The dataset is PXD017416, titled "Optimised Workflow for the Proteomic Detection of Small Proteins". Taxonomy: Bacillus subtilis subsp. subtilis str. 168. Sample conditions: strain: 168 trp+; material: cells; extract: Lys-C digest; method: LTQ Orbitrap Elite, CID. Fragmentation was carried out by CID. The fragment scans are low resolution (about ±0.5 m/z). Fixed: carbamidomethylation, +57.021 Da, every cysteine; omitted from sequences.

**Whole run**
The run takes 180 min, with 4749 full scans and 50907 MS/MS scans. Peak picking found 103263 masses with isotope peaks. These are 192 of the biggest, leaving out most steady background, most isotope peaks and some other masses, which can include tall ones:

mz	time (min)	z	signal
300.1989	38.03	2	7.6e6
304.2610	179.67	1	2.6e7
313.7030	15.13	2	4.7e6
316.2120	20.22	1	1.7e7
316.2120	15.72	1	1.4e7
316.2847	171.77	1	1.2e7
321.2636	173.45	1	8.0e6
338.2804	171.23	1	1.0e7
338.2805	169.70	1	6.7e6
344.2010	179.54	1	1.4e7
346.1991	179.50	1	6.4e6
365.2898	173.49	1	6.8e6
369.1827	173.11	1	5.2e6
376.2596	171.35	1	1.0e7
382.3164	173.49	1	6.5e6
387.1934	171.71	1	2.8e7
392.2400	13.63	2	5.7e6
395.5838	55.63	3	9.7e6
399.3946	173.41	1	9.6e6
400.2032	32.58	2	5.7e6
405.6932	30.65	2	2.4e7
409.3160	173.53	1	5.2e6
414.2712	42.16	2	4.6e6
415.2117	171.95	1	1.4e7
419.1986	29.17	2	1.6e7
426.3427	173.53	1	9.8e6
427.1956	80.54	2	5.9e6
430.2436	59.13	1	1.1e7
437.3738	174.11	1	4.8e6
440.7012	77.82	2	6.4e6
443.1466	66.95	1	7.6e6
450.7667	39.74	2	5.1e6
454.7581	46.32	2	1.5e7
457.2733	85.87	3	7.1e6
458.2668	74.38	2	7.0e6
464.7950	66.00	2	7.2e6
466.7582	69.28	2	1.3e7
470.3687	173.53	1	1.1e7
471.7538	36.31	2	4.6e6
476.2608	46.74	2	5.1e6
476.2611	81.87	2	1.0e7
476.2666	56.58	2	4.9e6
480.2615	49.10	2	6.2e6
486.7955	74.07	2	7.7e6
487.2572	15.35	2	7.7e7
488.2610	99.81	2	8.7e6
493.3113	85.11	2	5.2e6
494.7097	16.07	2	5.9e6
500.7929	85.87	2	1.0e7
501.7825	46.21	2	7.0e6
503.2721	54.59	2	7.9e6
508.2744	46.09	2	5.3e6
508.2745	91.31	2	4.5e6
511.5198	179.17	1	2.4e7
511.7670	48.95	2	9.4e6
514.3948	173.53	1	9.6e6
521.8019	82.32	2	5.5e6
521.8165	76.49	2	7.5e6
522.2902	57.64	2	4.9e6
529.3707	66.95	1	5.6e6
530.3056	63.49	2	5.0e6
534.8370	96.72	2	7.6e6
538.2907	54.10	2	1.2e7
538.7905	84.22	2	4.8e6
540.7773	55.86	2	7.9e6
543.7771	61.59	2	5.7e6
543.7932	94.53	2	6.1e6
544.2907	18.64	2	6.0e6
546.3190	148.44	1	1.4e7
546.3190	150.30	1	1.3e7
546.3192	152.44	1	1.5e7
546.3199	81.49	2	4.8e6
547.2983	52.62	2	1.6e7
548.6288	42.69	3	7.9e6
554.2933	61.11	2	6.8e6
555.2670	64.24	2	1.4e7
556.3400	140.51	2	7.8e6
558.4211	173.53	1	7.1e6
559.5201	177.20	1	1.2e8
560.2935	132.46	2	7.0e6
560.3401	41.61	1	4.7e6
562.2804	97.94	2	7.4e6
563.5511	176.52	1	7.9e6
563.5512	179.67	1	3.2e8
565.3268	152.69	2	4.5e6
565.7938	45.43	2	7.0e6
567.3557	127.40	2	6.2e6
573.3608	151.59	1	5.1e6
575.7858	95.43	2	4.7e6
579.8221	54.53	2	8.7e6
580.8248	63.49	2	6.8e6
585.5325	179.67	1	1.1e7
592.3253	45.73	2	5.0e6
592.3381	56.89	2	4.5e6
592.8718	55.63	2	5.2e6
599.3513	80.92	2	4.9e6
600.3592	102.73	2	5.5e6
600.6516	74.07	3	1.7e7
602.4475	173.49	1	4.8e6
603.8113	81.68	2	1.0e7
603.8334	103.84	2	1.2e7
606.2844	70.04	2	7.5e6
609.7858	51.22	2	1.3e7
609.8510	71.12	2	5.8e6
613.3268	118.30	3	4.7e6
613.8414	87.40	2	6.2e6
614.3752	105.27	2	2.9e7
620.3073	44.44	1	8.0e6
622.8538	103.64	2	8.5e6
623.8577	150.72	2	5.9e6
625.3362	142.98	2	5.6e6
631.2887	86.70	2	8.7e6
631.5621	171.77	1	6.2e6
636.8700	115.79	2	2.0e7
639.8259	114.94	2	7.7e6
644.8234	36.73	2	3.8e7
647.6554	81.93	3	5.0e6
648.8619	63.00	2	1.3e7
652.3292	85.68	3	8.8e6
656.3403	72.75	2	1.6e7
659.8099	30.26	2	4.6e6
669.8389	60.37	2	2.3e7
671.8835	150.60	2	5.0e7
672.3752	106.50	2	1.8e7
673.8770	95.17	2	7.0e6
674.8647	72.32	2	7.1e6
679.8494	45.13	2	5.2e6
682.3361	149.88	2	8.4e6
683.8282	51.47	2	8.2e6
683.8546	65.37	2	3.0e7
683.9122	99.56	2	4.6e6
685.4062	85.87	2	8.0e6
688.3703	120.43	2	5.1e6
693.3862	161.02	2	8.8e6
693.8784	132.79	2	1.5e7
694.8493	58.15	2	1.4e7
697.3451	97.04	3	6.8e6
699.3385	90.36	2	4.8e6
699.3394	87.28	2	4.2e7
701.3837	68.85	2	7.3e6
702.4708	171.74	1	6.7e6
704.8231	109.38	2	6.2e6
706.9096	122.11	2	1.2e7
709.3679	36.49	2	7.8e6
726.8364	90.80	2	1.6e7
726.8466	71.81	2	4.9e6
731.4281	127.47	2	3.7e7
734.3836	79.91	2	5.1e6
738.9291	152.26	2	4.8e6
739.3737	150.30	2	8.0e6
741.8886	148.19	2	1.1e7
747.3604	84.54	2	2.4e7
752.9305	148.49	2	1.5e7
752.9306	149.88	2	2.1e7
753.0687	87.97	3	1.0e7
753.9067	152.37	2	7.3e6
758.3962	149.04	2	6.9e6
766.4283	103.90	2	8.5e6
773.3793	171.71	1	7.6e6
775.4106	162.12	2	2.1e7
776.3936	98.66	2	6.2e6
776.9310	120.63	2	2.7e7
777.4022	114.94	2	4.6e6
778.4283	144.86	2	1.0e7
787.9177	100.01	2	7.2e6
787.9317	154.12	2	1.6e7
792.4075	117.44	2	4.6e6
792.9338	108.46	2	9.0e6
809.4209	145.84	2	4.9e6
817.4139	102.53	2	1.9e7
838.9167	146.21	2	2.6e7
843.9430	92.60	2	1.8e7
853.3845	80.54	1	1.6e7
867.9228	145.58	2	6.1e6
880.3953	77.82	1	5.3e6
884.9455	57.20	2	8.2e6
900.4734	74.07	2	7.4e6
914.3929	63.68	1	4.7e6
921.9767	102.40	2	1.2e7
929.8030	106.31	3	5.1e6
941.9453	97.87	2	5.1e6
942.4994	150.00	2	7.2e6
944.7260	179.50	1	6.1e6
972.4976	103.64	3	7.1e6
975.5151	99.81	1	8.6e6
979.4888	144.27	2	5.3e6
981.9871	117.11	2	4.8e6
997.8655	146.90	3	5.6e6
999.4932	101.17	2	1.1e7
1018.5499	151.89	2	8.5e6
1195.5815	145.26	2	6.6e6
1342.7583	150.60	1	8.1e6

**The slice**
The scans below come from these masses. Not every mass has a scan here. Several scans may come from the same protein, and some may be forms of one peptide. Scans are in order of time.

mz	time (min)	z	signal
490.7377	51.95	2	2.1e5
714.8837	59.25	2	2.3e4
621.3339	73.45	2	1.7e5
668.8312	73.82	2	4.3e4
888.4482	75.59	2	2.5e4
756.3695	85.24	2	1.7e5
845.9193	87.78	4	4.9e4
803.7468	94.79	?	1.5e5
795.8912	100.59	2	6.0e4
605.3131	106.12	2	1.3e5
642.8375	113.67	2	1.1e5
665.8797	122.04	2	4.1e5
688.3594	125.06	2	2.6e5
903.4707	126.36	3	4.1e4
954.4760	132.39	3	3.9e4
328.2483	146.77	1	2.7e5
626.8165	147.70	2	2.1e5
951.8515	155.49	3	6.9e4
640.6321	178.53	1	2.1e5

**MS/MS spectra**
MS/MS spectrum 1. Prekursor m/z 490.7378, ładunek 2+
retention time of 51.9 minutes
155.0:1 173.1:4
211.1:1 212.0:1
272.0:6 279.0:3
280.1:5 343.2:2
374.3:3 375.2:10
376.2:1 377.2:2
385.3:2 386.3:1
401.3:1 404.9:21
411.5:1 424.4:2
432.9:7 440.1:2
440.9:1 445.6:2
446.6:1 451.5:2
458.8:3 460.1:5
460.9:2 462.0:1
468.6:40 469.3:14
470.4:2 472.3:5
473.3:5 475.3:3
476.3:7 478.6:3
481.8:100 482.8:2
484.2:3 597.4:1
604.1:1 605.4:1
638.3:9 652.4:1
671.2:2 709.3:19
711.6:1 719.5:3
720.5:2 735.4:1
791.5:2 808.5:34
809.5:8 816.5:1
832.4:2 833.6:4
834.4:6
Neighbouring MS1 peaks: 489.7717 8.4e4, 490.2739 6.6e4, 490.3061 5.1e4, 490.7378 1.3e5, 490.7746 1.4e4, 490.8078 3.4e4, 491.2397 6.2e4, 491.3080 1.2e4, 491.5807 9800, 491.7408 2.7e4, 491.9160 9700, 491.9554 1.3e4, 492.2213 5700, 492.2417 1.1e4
Candidates, best first:
  (+43.01)-EVNDSFVK (90%)
Fragment annotation:
173.1  b1+
272.0  b2+
375.2  y3-H2O+
404.9  y7++
481.8  prec-H2O++
484.2  b4-NH3+
709.3  y6+
808.5  y7+
809.5  y7+ 13C
834.4  b7+

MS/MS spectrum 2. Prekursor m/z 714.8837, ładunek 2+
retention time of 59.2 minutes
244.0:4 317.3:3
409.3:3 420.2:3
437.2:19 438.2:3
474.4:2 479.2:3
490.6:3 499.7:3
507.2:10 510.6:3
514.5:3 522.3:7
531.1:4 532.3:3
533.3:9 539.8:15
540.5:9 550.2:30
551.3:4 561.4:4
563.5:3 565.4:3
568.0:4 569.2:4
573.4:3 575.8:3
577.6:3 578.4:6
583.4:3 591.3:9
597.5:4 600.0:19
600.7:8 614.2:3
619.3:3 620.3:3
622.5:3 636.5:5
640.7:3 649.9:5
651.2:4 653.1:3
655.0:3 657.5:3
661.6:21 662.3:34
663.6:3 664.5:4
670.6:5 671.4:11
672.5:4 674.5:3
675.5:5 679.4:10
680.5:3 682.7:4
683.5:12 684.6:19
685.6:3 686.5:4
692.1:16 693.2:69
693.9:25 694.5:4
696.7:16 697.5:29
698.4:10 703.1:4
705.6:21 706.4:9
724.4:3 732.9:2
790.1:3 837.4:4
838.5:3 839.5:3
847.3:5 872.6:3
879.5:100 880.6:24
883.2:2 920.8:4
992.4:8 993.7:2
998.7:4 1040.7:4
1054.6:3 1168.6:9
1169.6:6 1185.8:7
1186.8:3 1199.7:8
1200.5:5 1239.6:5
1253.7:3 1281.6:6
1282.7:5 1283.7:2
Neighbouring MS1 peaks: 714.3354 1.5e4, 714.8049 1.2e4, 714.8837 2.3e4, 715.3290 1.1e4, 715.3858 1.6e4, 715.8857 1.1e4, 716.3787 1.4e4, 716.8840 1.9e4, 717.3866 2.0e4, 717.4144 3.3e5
Candidates, best first:
  (+43.01)-AANHIPPVENVPK (55%)
Fragment annotation:
244.0  y2+
409.3  a4+
420.2  b4-NH3+
437.2  b4+
438.2  b4+ 13C
522.3  a5+
533.3  b5-NH3+
550.2  b5+
551.3  b5+ 13C
879.5  y8+
880.6  y8+ 13C
1168.6  b11-NH3+
1169.6  b11-NH3+ 13C

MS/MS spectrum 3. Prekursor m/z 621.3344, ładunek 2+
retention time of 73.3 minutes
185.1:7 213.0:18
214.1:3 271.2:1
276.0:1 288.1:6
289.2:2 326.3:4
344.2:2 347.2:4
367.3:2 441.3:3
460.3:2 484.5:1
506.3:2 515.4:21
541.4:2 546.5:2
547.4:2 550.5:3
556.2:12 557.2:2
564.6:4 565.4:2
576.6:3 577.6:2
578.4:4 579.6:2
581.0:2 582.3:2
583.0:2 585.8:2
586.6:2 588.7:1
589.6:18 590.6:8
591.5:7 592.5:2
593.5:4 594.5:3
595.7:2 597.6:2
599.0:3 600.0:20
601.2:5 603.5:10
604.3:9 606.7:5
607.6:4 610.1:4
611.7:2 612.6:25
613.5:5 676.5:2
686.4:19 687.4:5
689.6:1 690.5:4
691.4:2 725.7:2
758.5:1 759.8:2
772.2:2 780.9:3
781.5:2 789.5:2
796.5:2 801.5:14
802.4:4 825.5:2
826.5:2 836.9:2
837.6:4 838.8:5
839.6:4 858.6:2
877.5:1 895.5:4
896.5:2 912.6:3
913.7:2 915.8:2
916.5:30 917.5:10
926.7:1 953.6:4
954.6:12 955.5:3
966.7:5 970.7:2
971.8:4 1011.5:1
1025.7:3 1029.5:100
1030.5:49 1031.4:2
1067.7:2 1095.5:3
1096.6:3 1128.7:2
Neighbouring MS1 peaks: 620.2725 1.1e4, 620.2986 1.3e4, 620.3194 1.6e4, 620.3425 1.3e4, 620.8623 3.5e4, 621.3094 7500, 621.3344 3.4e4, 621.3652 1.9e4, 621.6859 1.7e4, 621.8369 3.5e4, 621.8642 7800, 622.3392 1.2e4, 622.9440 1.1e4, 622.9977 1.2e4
Candidates, best first:
  IVLDDPELAEK (99%)
Fragment annotation:
185.1  a2+
213.0  b2+
326.3  b3+
347.2  y3+
441.3  b4+
515.4  y9++
556.2  b5+ or y10-H2O++
589.6  y5+
590.6  y5+ 13C
612.6  prec-H2O++
686.4  y6+
687.4  y6+ 13C
801.5  y7+
802.4  y7+ 13C
895.5  b8+
896.5  b8+ 13C
916.5  y8+
917.5  y8+ 13C
966.7  b9+
1029.5  y9+
1030.5  y9+ 13C
1095.5  b10+
1128.7  y10+

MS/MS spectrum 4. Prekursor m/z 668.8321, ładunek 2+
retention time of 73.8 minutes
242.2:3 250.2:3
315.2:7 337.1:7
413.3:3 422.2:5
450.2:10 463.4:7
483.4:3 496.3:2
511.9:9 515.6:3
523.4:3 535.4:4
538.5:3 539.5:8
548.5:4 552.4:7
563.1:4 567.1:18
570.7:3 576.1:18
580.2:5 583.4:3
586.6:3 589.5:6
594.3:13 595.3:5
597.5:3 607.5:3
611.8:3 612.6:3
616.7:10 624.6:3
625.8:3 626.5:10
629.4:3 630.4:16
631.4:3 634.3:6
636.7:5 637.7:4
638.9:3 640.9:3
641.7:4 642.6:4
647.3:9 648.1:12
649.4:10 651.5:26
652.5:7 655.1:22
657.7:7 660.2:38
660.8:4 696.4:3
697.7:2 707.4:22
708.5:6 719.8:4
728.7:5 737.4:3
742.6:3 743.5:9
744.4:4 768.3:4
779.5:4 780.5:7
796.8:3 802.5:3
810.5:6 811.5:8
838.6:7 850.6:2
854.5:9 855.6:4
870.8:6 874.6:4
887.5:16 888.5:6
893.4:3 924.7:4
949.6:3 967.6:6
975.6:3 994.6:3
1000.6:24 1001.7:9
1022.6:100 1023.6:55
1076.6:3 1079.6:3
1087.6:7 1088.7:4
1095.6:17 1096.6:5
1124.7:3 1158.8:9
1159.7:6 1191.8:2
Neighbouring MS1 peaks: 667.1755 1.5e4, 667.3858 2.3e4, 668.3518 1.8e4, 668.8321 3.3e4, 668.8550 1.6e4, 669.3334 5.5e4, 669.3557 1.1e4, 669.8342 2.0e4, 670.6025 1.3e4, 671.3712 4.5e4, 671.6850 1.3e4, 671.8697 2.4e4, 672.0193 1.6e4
Candidates, best first:
  DAQPAFIMTNTK (99%)
Fragment annotation:
315.2  b3+
483.4  b5+
511.9  y9++
576.1  y10++
594.3  y5+
595.3  y5+ 13C
630.4  b6+
631.4  b6+ 13C
660.2  prec-H2O++
707.4  y6+
708.5  y6+ 13C
743.5  b7+
744.4  b7+ 13C
854.5  y7+
855.6  y7+ 13C
874.6  b8+
975.6  b9+
1022.6  y9+
1023.6  y9+ 13C

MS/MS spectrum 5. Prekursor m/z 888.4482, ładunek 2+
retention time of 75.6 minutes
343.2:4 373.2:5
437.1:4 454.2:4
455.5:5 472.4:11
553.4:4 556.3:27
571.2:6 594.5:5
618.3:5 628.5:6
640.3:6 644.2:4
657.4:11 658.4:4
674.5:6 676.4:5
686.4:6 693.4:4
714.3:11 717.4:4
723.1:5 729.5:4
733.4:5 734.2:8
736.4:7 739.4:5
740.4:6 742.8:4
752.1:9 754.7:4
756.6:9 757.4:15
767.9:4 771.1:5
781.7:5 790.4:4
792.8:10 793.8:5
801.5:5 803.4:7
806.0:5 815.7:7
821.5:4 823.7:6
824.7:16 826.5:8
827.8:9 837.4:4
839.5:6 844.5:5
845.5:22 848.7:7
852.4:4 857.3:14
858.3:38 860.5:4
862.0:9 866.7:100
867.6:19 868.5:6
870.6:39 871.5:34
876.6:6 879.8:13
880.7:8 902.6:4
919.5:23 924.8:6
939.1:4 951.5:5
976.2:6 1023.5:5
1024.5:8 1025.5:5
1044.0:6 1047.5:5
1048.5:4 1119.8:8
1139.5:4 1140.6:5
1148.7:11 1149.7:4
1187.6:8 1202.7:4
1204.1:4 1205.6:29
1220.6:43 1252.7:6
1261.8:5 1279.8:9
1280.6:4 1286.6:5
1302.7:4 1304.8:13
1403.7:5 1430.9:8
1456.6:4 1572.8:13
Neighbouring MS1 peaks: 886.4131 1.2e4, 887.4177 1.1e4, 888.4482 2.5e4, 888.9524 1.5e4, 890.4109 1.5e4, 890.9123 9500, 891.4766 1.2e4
Candidates, best first:
  SSVVVVGTQWGDEGK(+43.01)GK (75%)
Fragment annotation:
373.2  b4+
454.2  b5-H2O+
472.4  b5+
553.4  b6-H2O+
628.5  b7+
676.4  y6+
729.5  b8+
733.4  y7+
752.1  y14++
801.5  y15++
839.5  b9-H2O+
879.8  prec-H2O++
919.5  y8+
1047.5  y9+
1148.7  y10+
1149.7  y10+ 13C
1205.6  y11+
1304.8  y12+
1403.7  y13+
1572.8  b15+

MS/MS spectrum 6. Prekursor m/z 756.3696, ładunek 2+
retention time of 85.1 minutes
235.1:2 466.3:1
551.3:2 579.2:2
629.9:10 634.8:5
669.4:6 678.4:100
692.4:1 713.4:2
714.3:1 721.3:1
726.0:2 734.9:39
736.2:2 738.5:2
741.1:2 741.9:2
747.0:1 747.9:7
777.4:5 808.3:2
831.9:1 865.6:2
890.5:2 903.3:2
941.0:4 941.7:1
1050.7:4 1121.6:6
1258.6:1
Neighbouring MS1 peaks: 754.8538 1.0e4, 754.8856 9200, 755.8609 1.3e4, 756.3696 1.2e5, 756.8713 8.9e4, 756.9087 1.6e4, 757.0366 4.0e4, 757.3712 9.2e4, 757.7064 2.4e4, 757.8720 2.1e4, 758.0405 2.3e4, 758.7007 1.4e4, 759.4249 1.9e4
Candidates, best first:
  (+43.01)-IPHACLPEQFEK (90%)
Fragment annotation:
551.3  y4+
629.9  y10++
669.4  y11-H2O++
678.4  y11++
777.4  y6+
1050.7  y8+
1121.6  y9+

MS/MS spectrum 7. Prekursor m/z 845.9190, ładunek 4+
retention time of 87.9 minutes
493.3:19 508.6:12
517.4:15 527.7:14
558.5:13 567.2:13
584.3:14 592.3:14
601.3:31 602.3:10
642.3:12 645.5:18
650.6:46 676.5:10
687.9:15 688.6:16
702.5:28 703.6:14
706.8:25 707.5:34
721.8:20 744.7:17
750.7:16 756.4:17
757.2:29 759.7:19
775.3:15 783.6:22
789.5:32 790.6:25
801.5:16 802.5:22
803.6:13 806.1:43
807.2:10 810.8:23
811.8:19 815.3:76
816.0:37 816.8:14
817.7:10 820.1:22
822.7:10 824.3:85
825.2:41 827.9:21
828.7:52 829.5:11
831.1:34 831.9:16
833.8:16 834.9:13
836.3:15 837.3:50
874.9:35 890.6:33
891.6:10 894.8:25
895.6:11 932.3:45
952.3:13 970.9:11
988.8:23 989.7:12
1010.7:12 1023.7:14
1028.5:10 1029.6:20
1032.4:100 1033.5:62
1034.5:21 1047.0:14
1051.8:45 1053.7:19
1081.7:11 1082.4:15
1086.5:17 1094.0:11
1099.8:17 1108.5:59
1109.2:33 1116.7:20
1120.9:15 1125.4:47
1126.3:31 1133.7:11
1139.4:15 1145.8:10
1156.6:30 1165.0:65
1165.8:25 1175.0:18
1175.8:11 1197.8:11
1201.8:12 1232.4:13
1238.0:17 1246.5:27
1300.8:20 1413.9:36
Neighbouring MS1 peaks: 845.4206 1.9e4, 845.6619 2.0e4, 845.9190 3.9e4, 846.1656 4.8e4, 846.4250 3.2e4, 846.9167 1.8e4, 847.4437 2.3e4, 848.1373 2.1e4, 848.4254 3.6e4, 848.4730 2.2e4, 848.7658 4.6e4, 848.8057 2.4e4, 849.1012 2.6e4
Candidates, best first:
  (+43.01)-RYSPENQDVSVSLDHPAYIIYTSGSTGRPK (55%)
Fragment annotation:
517.4  b8++
558.5  y5+
645.5  y6+
676.5  b5+
702.5  y7+
789.5  y8+
806.1  y15++
874.9  y16++
890.6  y9+
891.6  y9+ 13C
932.3  y17++
988.8  y18++
1032.4  y19++
1051.8  b18++
1053.7  y10+
1081.7  y20++
1108.5  b19++
1125.4  y21++
1165.0  b20++
1175.0  y22++
1232.4  y23++

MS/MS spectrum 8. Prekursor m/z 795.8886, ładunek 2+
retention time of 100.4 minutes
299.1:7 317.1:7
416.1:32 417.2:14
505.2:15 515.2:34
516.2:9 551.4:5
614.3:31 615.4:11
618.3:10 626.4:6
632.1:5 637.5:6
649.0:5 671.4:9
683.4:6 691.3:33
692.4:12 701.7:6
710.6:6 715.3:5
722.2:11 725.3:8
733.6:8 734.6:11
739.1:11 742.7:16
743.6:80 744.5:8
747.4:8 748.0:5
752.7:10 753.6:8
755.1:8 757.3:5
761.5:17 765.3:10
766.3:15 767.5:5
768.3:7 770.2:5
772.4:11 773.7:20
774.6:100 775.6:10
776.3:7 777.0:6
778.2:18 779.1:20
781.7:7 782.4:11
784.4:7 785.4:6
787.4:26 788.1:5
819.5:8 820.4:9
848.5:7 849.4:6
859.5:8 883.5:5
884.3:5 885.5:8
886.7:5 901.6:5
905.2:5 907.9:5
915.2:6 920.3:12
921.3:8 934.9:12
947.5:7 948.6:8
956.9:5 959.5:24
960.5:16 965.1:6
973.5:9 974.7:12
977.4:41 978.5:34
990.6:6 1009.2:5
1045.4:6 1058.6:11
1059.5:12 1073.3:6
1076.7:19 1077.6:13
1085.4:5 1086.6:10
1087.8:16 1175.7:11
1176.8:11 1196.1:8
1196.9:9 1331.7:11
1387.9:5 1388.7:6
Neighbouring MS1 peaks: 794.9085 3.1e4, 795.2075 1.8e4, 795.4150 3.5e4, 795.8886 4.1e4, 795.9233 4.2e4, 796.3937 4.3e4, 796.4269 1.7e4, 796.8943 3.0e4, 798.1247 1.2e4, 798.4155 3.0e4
Candidates, best first:
  (+43.01)-SSVVVVGTQWGDEGK (85%)
Fragment annotation:
299.1  b3-H2O+
317.1  b3+
416.1  b4+
505.2  y5+
515.2  b5+
516.2  b5+ 13C
614.3  b6+
615.4  b6+ 13C
671.4  b7+
691.3  y6+
692.4  y6+ 13C
772.4  b8+
819.5  y7+
883.5  b9-NH3+
920.3  y8+
921.3  y8+ 13C
977.4  y9+
1058.6  a10+ or y10-H2O+
1059.5  y10-NH3+
1076.7  y10+
1077.6  y10+ 13C
1086.6  b10+
1175.7  y11+

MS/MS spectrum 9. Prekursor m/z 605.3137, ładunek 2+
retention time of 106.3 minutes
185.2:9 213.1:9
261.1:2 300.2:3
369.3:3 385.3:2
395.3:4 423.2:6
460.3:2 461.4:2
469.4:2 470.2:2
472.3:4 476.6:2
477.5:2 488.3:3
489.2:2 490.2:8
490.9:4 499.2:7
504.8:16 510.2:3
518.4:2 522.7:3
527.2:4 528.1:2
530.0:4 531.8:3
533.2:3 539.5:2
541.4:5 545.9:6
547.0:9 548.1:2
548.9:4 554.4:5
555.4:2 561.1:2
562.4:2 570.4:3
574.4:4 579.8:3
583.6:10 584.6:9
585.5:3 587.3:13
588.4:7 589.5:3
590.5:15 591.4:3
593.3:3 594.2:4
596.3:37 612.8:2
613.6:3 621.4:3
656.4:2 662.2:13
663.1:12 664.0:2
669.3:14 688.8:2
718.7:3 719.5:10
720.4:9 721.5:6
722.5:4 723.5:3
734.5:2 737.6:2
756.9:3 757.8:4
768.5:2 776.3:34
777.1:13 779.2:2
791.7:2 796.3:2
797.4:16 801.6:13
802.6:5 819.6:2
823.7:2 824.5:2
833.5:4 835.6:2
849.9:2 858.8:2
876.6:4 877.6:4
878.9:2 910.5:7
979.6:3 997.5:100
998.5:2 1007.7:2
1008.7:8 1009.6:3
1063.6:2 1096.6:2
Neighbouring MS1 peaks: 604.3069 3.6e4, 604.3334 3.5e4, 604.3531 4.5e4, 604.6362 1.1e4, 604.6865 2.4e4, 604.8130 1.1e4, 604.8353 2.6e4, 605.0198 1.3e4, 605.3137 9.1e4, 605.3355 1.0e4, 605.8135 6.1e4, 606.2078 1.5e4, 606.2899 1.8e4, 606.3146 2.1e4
Candidates, best first:
  LVSLQDMFEK (99%)
Fragment annotation:
185.2  a2+
213.1  b2+
300.2  b3+
385.3  a4+
395.3  b4-H2O+
423.2  y3+
541.4  b5+
554.4  y4+
555.4  y4+ 13C
596.3  prec-H2O++
656.4  b6+
669.3  y5+
797.4  y6+
910.5  y7+
997.5  y8+
998.5  y8+ 13C
1063.6  b9+

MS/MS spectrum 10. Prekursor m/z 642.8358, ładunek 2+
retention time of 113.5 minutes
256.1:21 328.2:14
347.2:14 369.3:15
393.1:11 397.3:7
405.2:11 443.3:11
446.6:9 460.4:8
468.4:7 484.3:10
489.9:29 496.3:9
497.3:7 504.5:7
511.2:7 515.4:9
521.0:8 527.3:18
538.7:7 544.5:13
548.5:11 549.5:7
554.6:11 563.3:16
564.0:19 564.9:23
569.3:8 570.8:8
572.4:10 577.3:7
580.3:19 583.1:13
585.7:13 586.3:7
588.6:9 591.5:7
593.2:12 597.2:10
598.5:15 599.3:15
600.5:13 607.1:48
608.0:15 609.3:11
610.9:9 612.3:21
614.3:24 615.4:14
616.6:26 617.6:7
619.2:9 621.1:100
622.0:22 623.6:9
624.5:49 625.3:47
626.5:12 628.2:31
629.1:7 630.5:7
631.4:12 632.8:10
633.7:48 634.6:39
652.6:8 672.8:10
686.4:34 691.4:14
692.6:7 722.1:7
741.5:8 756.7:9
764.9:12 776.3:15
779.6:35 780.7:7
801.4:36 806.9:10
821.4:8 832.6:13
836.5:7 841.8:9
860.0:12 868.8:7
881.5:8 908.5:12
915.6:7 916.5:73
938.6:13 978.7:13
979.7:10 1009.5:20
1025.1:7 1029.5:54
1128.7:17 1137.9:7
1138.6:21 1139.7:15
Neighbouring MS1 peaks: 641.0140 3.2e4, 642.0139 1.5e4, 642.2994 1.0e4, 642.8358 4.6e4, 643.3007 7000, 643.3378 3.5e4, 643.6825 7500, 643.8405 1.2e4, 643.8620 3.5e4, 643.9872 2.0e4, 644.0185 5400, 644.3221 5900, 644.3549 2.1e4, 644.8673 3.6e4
Compared with scan 3, this peptide measures about 43.00 Da heavier. The peaks in common include scan 3's y3+, y6+, y7+, y8+, y9+, y9++ and y10+. Moved by the same mass: that scan's b2+ to 256.1, b3+ to 369.3, b4+ to 484.3, b8+ to 938.6, b9+ to 1009.5.
Candidates, best first:
  (+43.01)-IVLDDPELAEK (85%)
Fragment annotation:
256.1  b2+
347.2  y3+
369.3  b3+
443.3  y4-NH3+
460.4  y4+
484.3  b4+
515.4  y9++
564.9  y10++
599.3  b5+
633.7  prec-H2O++
686.4  y6+
801.4  y7+
916.5  y8+
938.6  b8+
1009.5  b9+
1029.5  y9+
1128.7  y10+
1138.6  b10+
1139.7  b10+ 13C

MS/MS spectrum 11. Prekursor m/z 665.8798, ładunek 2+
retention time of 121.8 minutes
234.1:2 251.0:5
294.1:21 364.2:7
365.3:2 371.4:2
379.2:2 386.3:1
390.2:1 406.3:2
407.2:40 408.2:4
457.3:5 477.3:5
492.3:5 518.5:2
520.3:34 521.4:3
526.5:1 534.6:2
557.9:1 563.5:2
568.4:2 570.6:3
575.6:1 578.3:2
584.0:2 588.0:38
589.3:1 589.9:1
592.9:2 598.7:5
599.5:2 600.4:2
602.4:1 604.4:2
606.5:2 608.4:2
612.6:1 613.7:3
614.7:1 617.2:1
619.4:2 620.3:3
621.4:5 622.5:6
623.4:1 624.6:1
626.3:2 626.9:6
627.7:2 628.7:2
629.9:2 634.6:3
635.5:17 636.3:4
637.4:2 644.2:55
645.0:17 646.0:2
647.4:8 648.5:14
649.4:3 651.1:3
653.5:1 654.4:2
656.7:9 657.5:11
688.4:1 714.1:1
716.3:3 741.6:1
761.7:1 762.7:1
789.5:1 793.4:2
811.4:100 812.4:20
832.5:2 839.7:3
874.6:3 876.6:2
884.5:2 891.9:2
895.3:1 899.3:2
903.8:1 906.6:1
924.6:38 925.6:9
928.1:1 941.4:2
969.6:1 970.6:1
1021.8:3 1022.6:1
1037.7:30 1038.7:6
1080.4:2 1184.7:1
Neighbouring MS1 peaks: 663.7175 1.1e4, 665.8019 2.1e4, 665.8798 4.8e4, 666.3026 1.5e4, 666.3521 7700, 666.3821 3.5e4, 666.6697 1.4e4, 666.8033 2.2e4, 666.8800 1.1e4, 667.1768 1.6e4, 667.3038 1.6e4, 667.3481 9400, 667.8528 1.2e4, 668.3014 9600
Candidates, best first:
  (+43.01)-LHLIPSGIFYK (85%)
Fragment annotation:
294.1  b2+
407.2  b3+
408.2  b3+ 13C
457.3  y3+
492.3  a4+
520.3  b4+
521.4  b4+ 13C
588.0  y10++
656.7  prec-H2O++
811.4  y7+
812.4  y7+ 13C
874.6  b8+
924.6  y8+
925.6  y8+ 13C
1021.8  b9+
1022.6  b9+ 13C
1037.7  y9+
1038.7  y9+ 13C

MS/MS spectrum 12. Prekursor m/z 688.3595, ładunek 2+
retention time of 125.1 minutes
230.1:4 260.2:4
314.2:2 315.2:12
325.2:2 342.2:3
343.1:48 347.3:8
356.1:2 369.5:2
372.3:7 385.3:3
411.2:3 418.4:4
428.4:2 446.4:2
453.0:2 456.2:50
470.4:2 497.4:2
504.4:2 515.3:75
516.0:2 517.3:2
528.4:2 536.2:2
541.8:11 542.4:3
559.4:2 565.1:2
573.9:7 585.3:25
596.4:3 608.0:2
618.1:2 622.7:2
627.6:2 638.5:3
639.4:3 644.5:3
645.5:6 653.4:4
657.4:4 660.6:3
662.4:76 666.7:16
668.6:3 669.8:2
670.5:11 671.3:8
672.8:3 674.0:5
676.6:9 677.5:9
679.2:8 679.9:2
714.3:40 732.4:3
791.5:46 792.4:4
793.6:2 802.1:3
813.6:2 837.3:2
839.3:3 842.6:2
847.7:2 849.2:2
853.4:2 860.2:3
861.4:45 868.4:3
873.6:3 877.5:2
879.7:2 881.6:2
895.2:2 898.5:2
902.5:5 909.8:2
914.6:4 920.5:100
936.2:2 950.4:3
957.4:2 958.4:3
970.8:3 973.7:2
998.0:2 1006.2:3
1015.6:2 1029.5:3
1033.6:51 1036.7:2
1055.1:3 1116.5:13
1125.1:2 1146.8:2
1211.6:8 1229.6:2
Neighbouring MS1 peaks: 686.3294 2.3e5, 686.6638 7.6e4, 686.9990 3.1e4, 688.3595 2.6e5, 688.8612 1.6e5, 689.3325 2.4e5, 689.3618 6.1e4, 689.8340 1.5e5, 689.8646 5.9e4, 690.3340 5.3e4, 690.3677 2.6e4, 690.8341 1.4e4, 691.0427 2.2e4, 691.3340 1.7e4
Candidates, best first:
  (+43.01)-GEIIEEFPASLK (90%)
Fragment annotation:
230.1  b2+
260.2  y2+
315.2  a3+
325.2  b3-H2O+
343.1  b3+
347.3  y3+
418.4  y4+
428.4  a4+
456.2  b4+
497.4  y5-H2O+
515.3  y5+
517.3  y9++
585.3  b5+
662.4  y6+
679.2  prec-H2O++
714.3  b6+
791.5  y7+
792.4  y7+ 13C
861.4  b7+
902.5  y8-H2O+
920.5  y8+
1029.5  b9+
1033.6  y9+
1116.5  b10+
1211.6  b11-H2O+
1229.6  b11+

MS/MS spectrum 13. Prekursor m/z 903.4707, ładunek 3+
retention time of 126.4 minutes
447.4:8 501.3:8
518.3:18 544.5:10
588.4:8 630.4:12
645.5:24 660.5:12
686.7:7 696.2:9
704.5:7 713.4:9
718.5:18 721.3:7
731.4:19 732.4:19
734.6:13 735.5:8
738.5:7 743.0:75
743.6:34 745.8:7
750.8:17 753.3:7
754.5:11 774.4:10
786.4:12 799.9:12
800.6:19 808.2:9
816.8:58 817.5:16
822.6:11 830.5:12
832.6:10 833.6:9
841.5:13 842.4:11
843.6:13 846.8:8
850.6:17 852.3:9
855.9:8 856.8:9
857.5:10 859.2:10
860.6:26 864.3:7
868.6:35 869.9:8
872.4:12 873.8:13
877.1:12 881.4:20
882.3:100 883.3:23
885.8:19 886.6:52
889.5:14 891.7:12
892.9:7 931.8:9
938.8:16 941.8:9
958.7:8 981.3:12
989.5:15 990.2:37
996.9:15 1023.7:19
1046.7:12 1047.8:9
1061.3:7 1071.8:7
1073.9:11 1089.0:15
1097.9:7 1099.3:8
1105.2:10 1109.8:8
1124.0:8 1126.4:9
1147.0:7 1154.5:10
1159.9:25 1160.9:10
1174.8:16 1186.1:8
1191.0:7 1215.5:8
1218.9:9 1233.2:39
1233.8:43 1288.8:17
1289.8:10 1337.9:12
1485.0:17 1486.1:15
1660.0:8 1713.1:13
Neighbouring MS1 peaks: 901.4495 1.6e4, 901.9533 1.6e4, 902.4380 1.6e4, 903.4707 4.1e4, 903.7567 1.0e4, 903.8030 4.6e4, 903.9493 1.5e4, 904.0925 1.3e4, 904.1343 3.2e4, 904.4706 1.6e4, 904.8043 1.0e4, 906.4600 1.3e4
Candidates, best first:
  (+43.01)-DRTQPLSPLNTAYVIYTSGSTGVPK (80%)
Fragment annotation:
501.3  y5+
588.4  y6+
645.5  y7+
686.7  y13++
732.4  y8+
750.8  b13++
754.5  b6+
800.6  b14++
841.5  b7+
938.8  b16++
989.5  b17++
1061.3  b19++
1233.2  b23++
1337.9  b12+
1713.1  b15+

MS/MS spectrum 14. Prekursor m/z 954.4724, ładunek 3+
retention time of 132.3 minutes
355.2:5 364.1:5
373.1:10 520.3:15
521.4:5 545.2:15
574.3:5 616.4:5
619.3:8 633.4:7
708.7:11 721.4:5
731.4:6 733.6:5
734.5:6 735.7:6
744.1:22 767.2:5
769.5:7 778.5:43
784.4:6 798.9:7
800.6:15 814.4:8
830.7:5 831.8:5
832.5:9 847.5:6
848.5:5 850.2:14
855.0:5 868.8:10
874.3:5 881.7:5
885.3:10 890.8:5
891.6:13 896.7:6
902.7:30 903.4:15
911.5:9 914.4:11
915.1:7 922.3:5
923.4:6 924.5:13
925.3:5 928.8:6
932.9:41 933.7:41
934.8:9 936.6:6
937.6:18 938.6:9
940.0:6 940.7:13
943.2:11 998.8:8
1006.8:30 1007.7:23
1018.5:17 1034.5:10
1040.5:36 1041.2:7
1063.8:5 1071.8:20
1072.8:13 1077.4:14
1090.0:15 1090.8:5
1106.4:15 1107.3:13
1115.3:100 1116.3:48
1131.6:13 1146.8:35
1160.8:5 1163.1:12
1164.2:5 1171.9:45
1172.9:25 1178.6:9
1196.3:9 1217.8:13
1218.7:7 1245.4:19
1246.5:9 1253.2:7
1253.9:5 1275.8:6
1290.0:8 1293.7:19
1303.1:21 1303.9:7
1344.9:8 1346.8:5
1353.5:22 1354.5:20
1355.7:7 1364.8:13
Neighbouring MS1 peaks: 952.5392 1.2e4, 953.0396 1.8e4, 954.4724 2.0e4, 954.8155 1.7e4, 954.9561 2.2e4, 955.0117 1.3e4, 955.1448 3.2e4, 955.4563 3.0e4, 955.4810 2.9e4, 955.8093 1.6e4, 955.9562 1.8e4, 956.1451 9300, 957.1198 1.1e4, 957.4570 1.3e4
Candidates, best first:
  (+43.01)-ITDFLSENAEVIARYQGGNNAGHTIK (80%)
Fragment annotation:
355.2  b3-H2O+
373.1  b3+
520.3  b4+
521.4  b4+ 13C
633.4  b5+
708.7  y13++
744.1  y14++ or y21+++
800.6  y15++
850.2  y16++
902.7  y25+++
911.5  y9+
914.4  y17++
1034.5  b9+
1071.8  y20++
1115.3  y21++
1171.9  y22++
1245.4  y23++ or b11-NH3+
1303.1  y24++
1353.5  y25++

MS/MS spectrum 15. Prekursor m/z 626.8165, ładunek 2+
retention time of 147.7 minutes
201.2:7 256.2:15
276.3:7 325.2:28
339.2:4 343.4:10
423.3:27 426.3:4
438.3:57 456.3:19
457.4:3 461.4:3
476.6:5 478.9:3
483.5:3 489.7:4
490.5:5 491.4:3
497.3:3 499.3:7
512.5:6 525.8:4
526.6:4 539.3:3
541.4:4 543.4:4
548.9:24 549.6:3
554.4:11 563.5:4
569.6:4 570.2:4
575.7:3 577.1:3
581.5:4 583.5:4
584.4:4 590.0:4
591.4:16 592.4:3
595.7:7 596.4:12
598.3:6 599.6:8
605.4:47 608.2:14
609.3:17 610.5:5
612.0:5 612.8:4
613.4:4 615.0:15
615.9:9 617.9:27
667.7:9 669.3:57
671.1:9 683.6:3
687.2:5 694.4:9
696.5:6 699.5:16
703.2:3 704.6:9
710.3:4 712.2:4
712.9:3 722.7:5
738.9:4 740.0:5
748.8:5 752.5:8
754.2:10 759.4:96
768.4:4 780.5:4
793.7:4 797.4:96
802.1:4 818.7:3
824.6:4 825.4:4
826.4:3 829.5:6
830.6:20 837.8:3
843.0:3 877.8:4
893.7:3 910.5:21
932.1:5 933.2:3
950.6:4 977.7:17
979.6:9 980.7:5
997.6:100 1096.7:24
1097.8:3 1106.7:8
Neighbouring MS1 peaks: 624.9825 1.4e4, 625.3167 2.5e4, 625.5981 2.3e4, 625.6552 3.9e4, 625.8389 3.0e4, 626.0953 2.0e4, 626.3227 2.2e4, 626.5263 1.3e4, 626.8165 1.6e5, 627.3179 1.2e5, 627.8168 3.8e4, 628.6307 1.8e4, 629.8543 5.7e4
Compared with scan 9, the neutral mass is about 43.01 Da heavier. The peaks in common include that scan's y3+, y4+, y5+, y6+, y7+ and y8+. Shifted by that mass: scan 9's b2+ to 256.2, b3+ to 343.4, b5+ to 584.4, b6+ to 699.5, b9+ to 1106.7.
Candidates, best first:
  (+43.01)-LVSLQDMFEK (90%)
Fragment annotation:
256.2  b2+
276.3  y2+
325.2  b3-H2O+
343.4  b3+
423.3  y3+
438.3  b4-H2O+
548.9  y9++
554.4  y4+
584.4  b5+
617.9  prec-H2O++
669.3  y5+
699.5  b6+
780.5  y6-NH3+
797.4  y6+
830.6  b7+
910.5  y7+
977.7  b8+
979.6  y8-H2O+
980.7  y8-H2O+ 13C
997.6  y8+
1096.7  y9+
1097.8  y9+ 13C
1106.7  b9+

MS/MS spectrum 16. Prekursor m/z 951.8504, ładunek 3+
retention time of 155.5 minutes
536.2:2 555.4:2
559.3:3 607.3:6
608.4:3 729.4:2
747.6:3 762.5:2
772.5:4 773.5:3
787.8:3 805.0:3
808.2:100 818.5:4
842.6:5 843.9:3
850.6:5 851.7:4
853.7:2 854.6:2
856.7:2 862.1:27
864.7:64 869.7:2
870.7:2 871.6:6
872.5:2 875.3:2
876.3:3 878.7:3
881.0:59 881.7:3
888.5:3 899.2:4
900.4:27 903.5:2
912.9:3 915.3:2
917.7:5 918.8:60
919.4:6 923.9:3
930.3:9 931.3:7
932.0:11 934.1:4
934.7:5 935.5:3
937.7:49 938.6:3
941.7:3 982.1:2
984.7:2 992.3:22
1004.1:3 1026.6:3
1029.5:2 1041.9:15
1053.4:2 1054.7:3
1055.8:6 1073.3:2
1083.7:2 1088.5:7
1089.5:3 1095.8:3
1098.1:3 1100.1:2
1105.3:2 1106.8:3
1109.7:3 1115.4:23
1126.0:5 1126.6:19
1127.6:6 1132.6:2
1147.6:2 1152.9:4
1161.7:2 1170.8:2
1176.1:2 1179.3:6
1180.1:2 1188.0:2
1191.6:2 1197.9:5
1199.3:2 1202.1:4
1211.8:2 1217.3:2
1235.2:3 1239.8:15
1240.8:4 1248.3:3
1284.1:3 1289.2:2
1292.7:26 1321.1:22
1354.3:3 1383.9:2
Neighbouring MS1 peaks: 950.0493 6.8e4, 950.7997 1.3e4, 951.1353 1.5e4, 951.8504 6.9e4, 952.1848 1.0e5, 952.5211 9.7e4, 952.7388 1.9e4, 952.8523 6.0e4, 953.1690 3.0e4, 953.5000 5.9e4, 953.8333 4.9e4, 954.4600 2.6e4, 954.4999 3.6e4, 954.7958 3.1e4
Candidates, best first:
  (+43.01)-GIGPEQFVALALPRSPEMVASMLGVLK (80%)
Fragment annotation:
747.6  y7+
772.5  b7+
773.5  b7+ 13C
808.2  y15++
818.5  y8+
862.1  y24+++
864.7  y16++
871.6  b8+
872.5  b8+ 13C
881.0  y25+++
900.4  y17++
917.7  y9+
918.8  y26+++
992.3  y19++
1041.9  y20++
1055.8  b10+
1115.4  y21++
1126.6  b11+
1127.6  b11+ 13C
1239.8  b12+
1240.8  b12+ 13C
1292.7  y24++
1321.1  y25++

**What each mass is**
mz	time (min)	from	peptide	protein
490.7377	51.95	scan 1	(+43.01)-EVNDSFVK	DUF8208 domain-containing protein (B7U588)
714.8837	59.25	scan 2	(+43.01)-AANHIPPVENVPK (uncertain)	dhbF, if the peptide is right
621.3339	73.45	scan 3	IVLDDPELAEK	dhbF
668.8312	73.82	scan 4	DAQPAFIMTNTK	dhbF
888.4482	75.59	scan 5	SSVVVVGTQWGDEGK(+43.01)GK (uncertain)	purA, if the peptide is right
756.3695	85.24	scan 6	(+43.01)-IPHACLPEQFEK	dhbF
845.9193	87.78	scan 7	(+43.01)-RYSPENQDVSVSLDHPAYIIYTSGSTGRPK (uncertain)	dhbF, if the peptide is right
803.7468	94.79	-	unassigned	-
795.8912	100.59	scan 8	(+43.01)-SSVVVVGTQWGDEGK	purA
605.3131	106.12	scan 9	LVSLQDMFEK	dhbF
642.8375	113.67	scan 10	(+43.01)-IVLDDPELAEK	dhbF
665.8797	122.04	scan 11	(+43.01)-LHLIPSGIFYK	purA
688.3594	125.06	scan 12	(+43.01)-GEIIEEFPASLK	purA
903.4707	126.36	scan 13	(+43.01)-DRTQPLSPLNTAYVIYTSGSTGVPK (uncertain)	dhbF, if the peptide is right
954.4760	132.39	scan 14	(+43.01)-ITDFLSENAEVIARYQGGNNAGHTIK (uncertain)	purA, if the peptide is right
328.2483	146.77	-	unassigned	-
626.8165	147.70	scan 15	(+43.01)-LVSLQDMFEK	dhbF
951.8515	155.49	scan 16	(+43.01)-GIGPEQFVALALPRSPEMVASMLGVLK (uncertain)	dhbF, if the peptide is right
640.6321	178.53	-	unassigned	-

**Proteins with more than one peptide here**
- Scans 3, 4, 6, 9, 10 and 15: 4 peptides of Dimodular nonribosomal peptide synthase (dhbF, P45745). These scans cover residues 457-466, 1511-1522, 1609-1620 and 1634-1644 of its 2378 residues. Scans 2, 7, 13 and 16 may belong here too.
- Scans 8, 11 and 12: 3 peptides of Adenylosuccinate synthetase (purA, P29726). These scans cover residues 2-16, 52-62 and 350-361 of its 430 residues. Scans 5 and 14 may belong here too.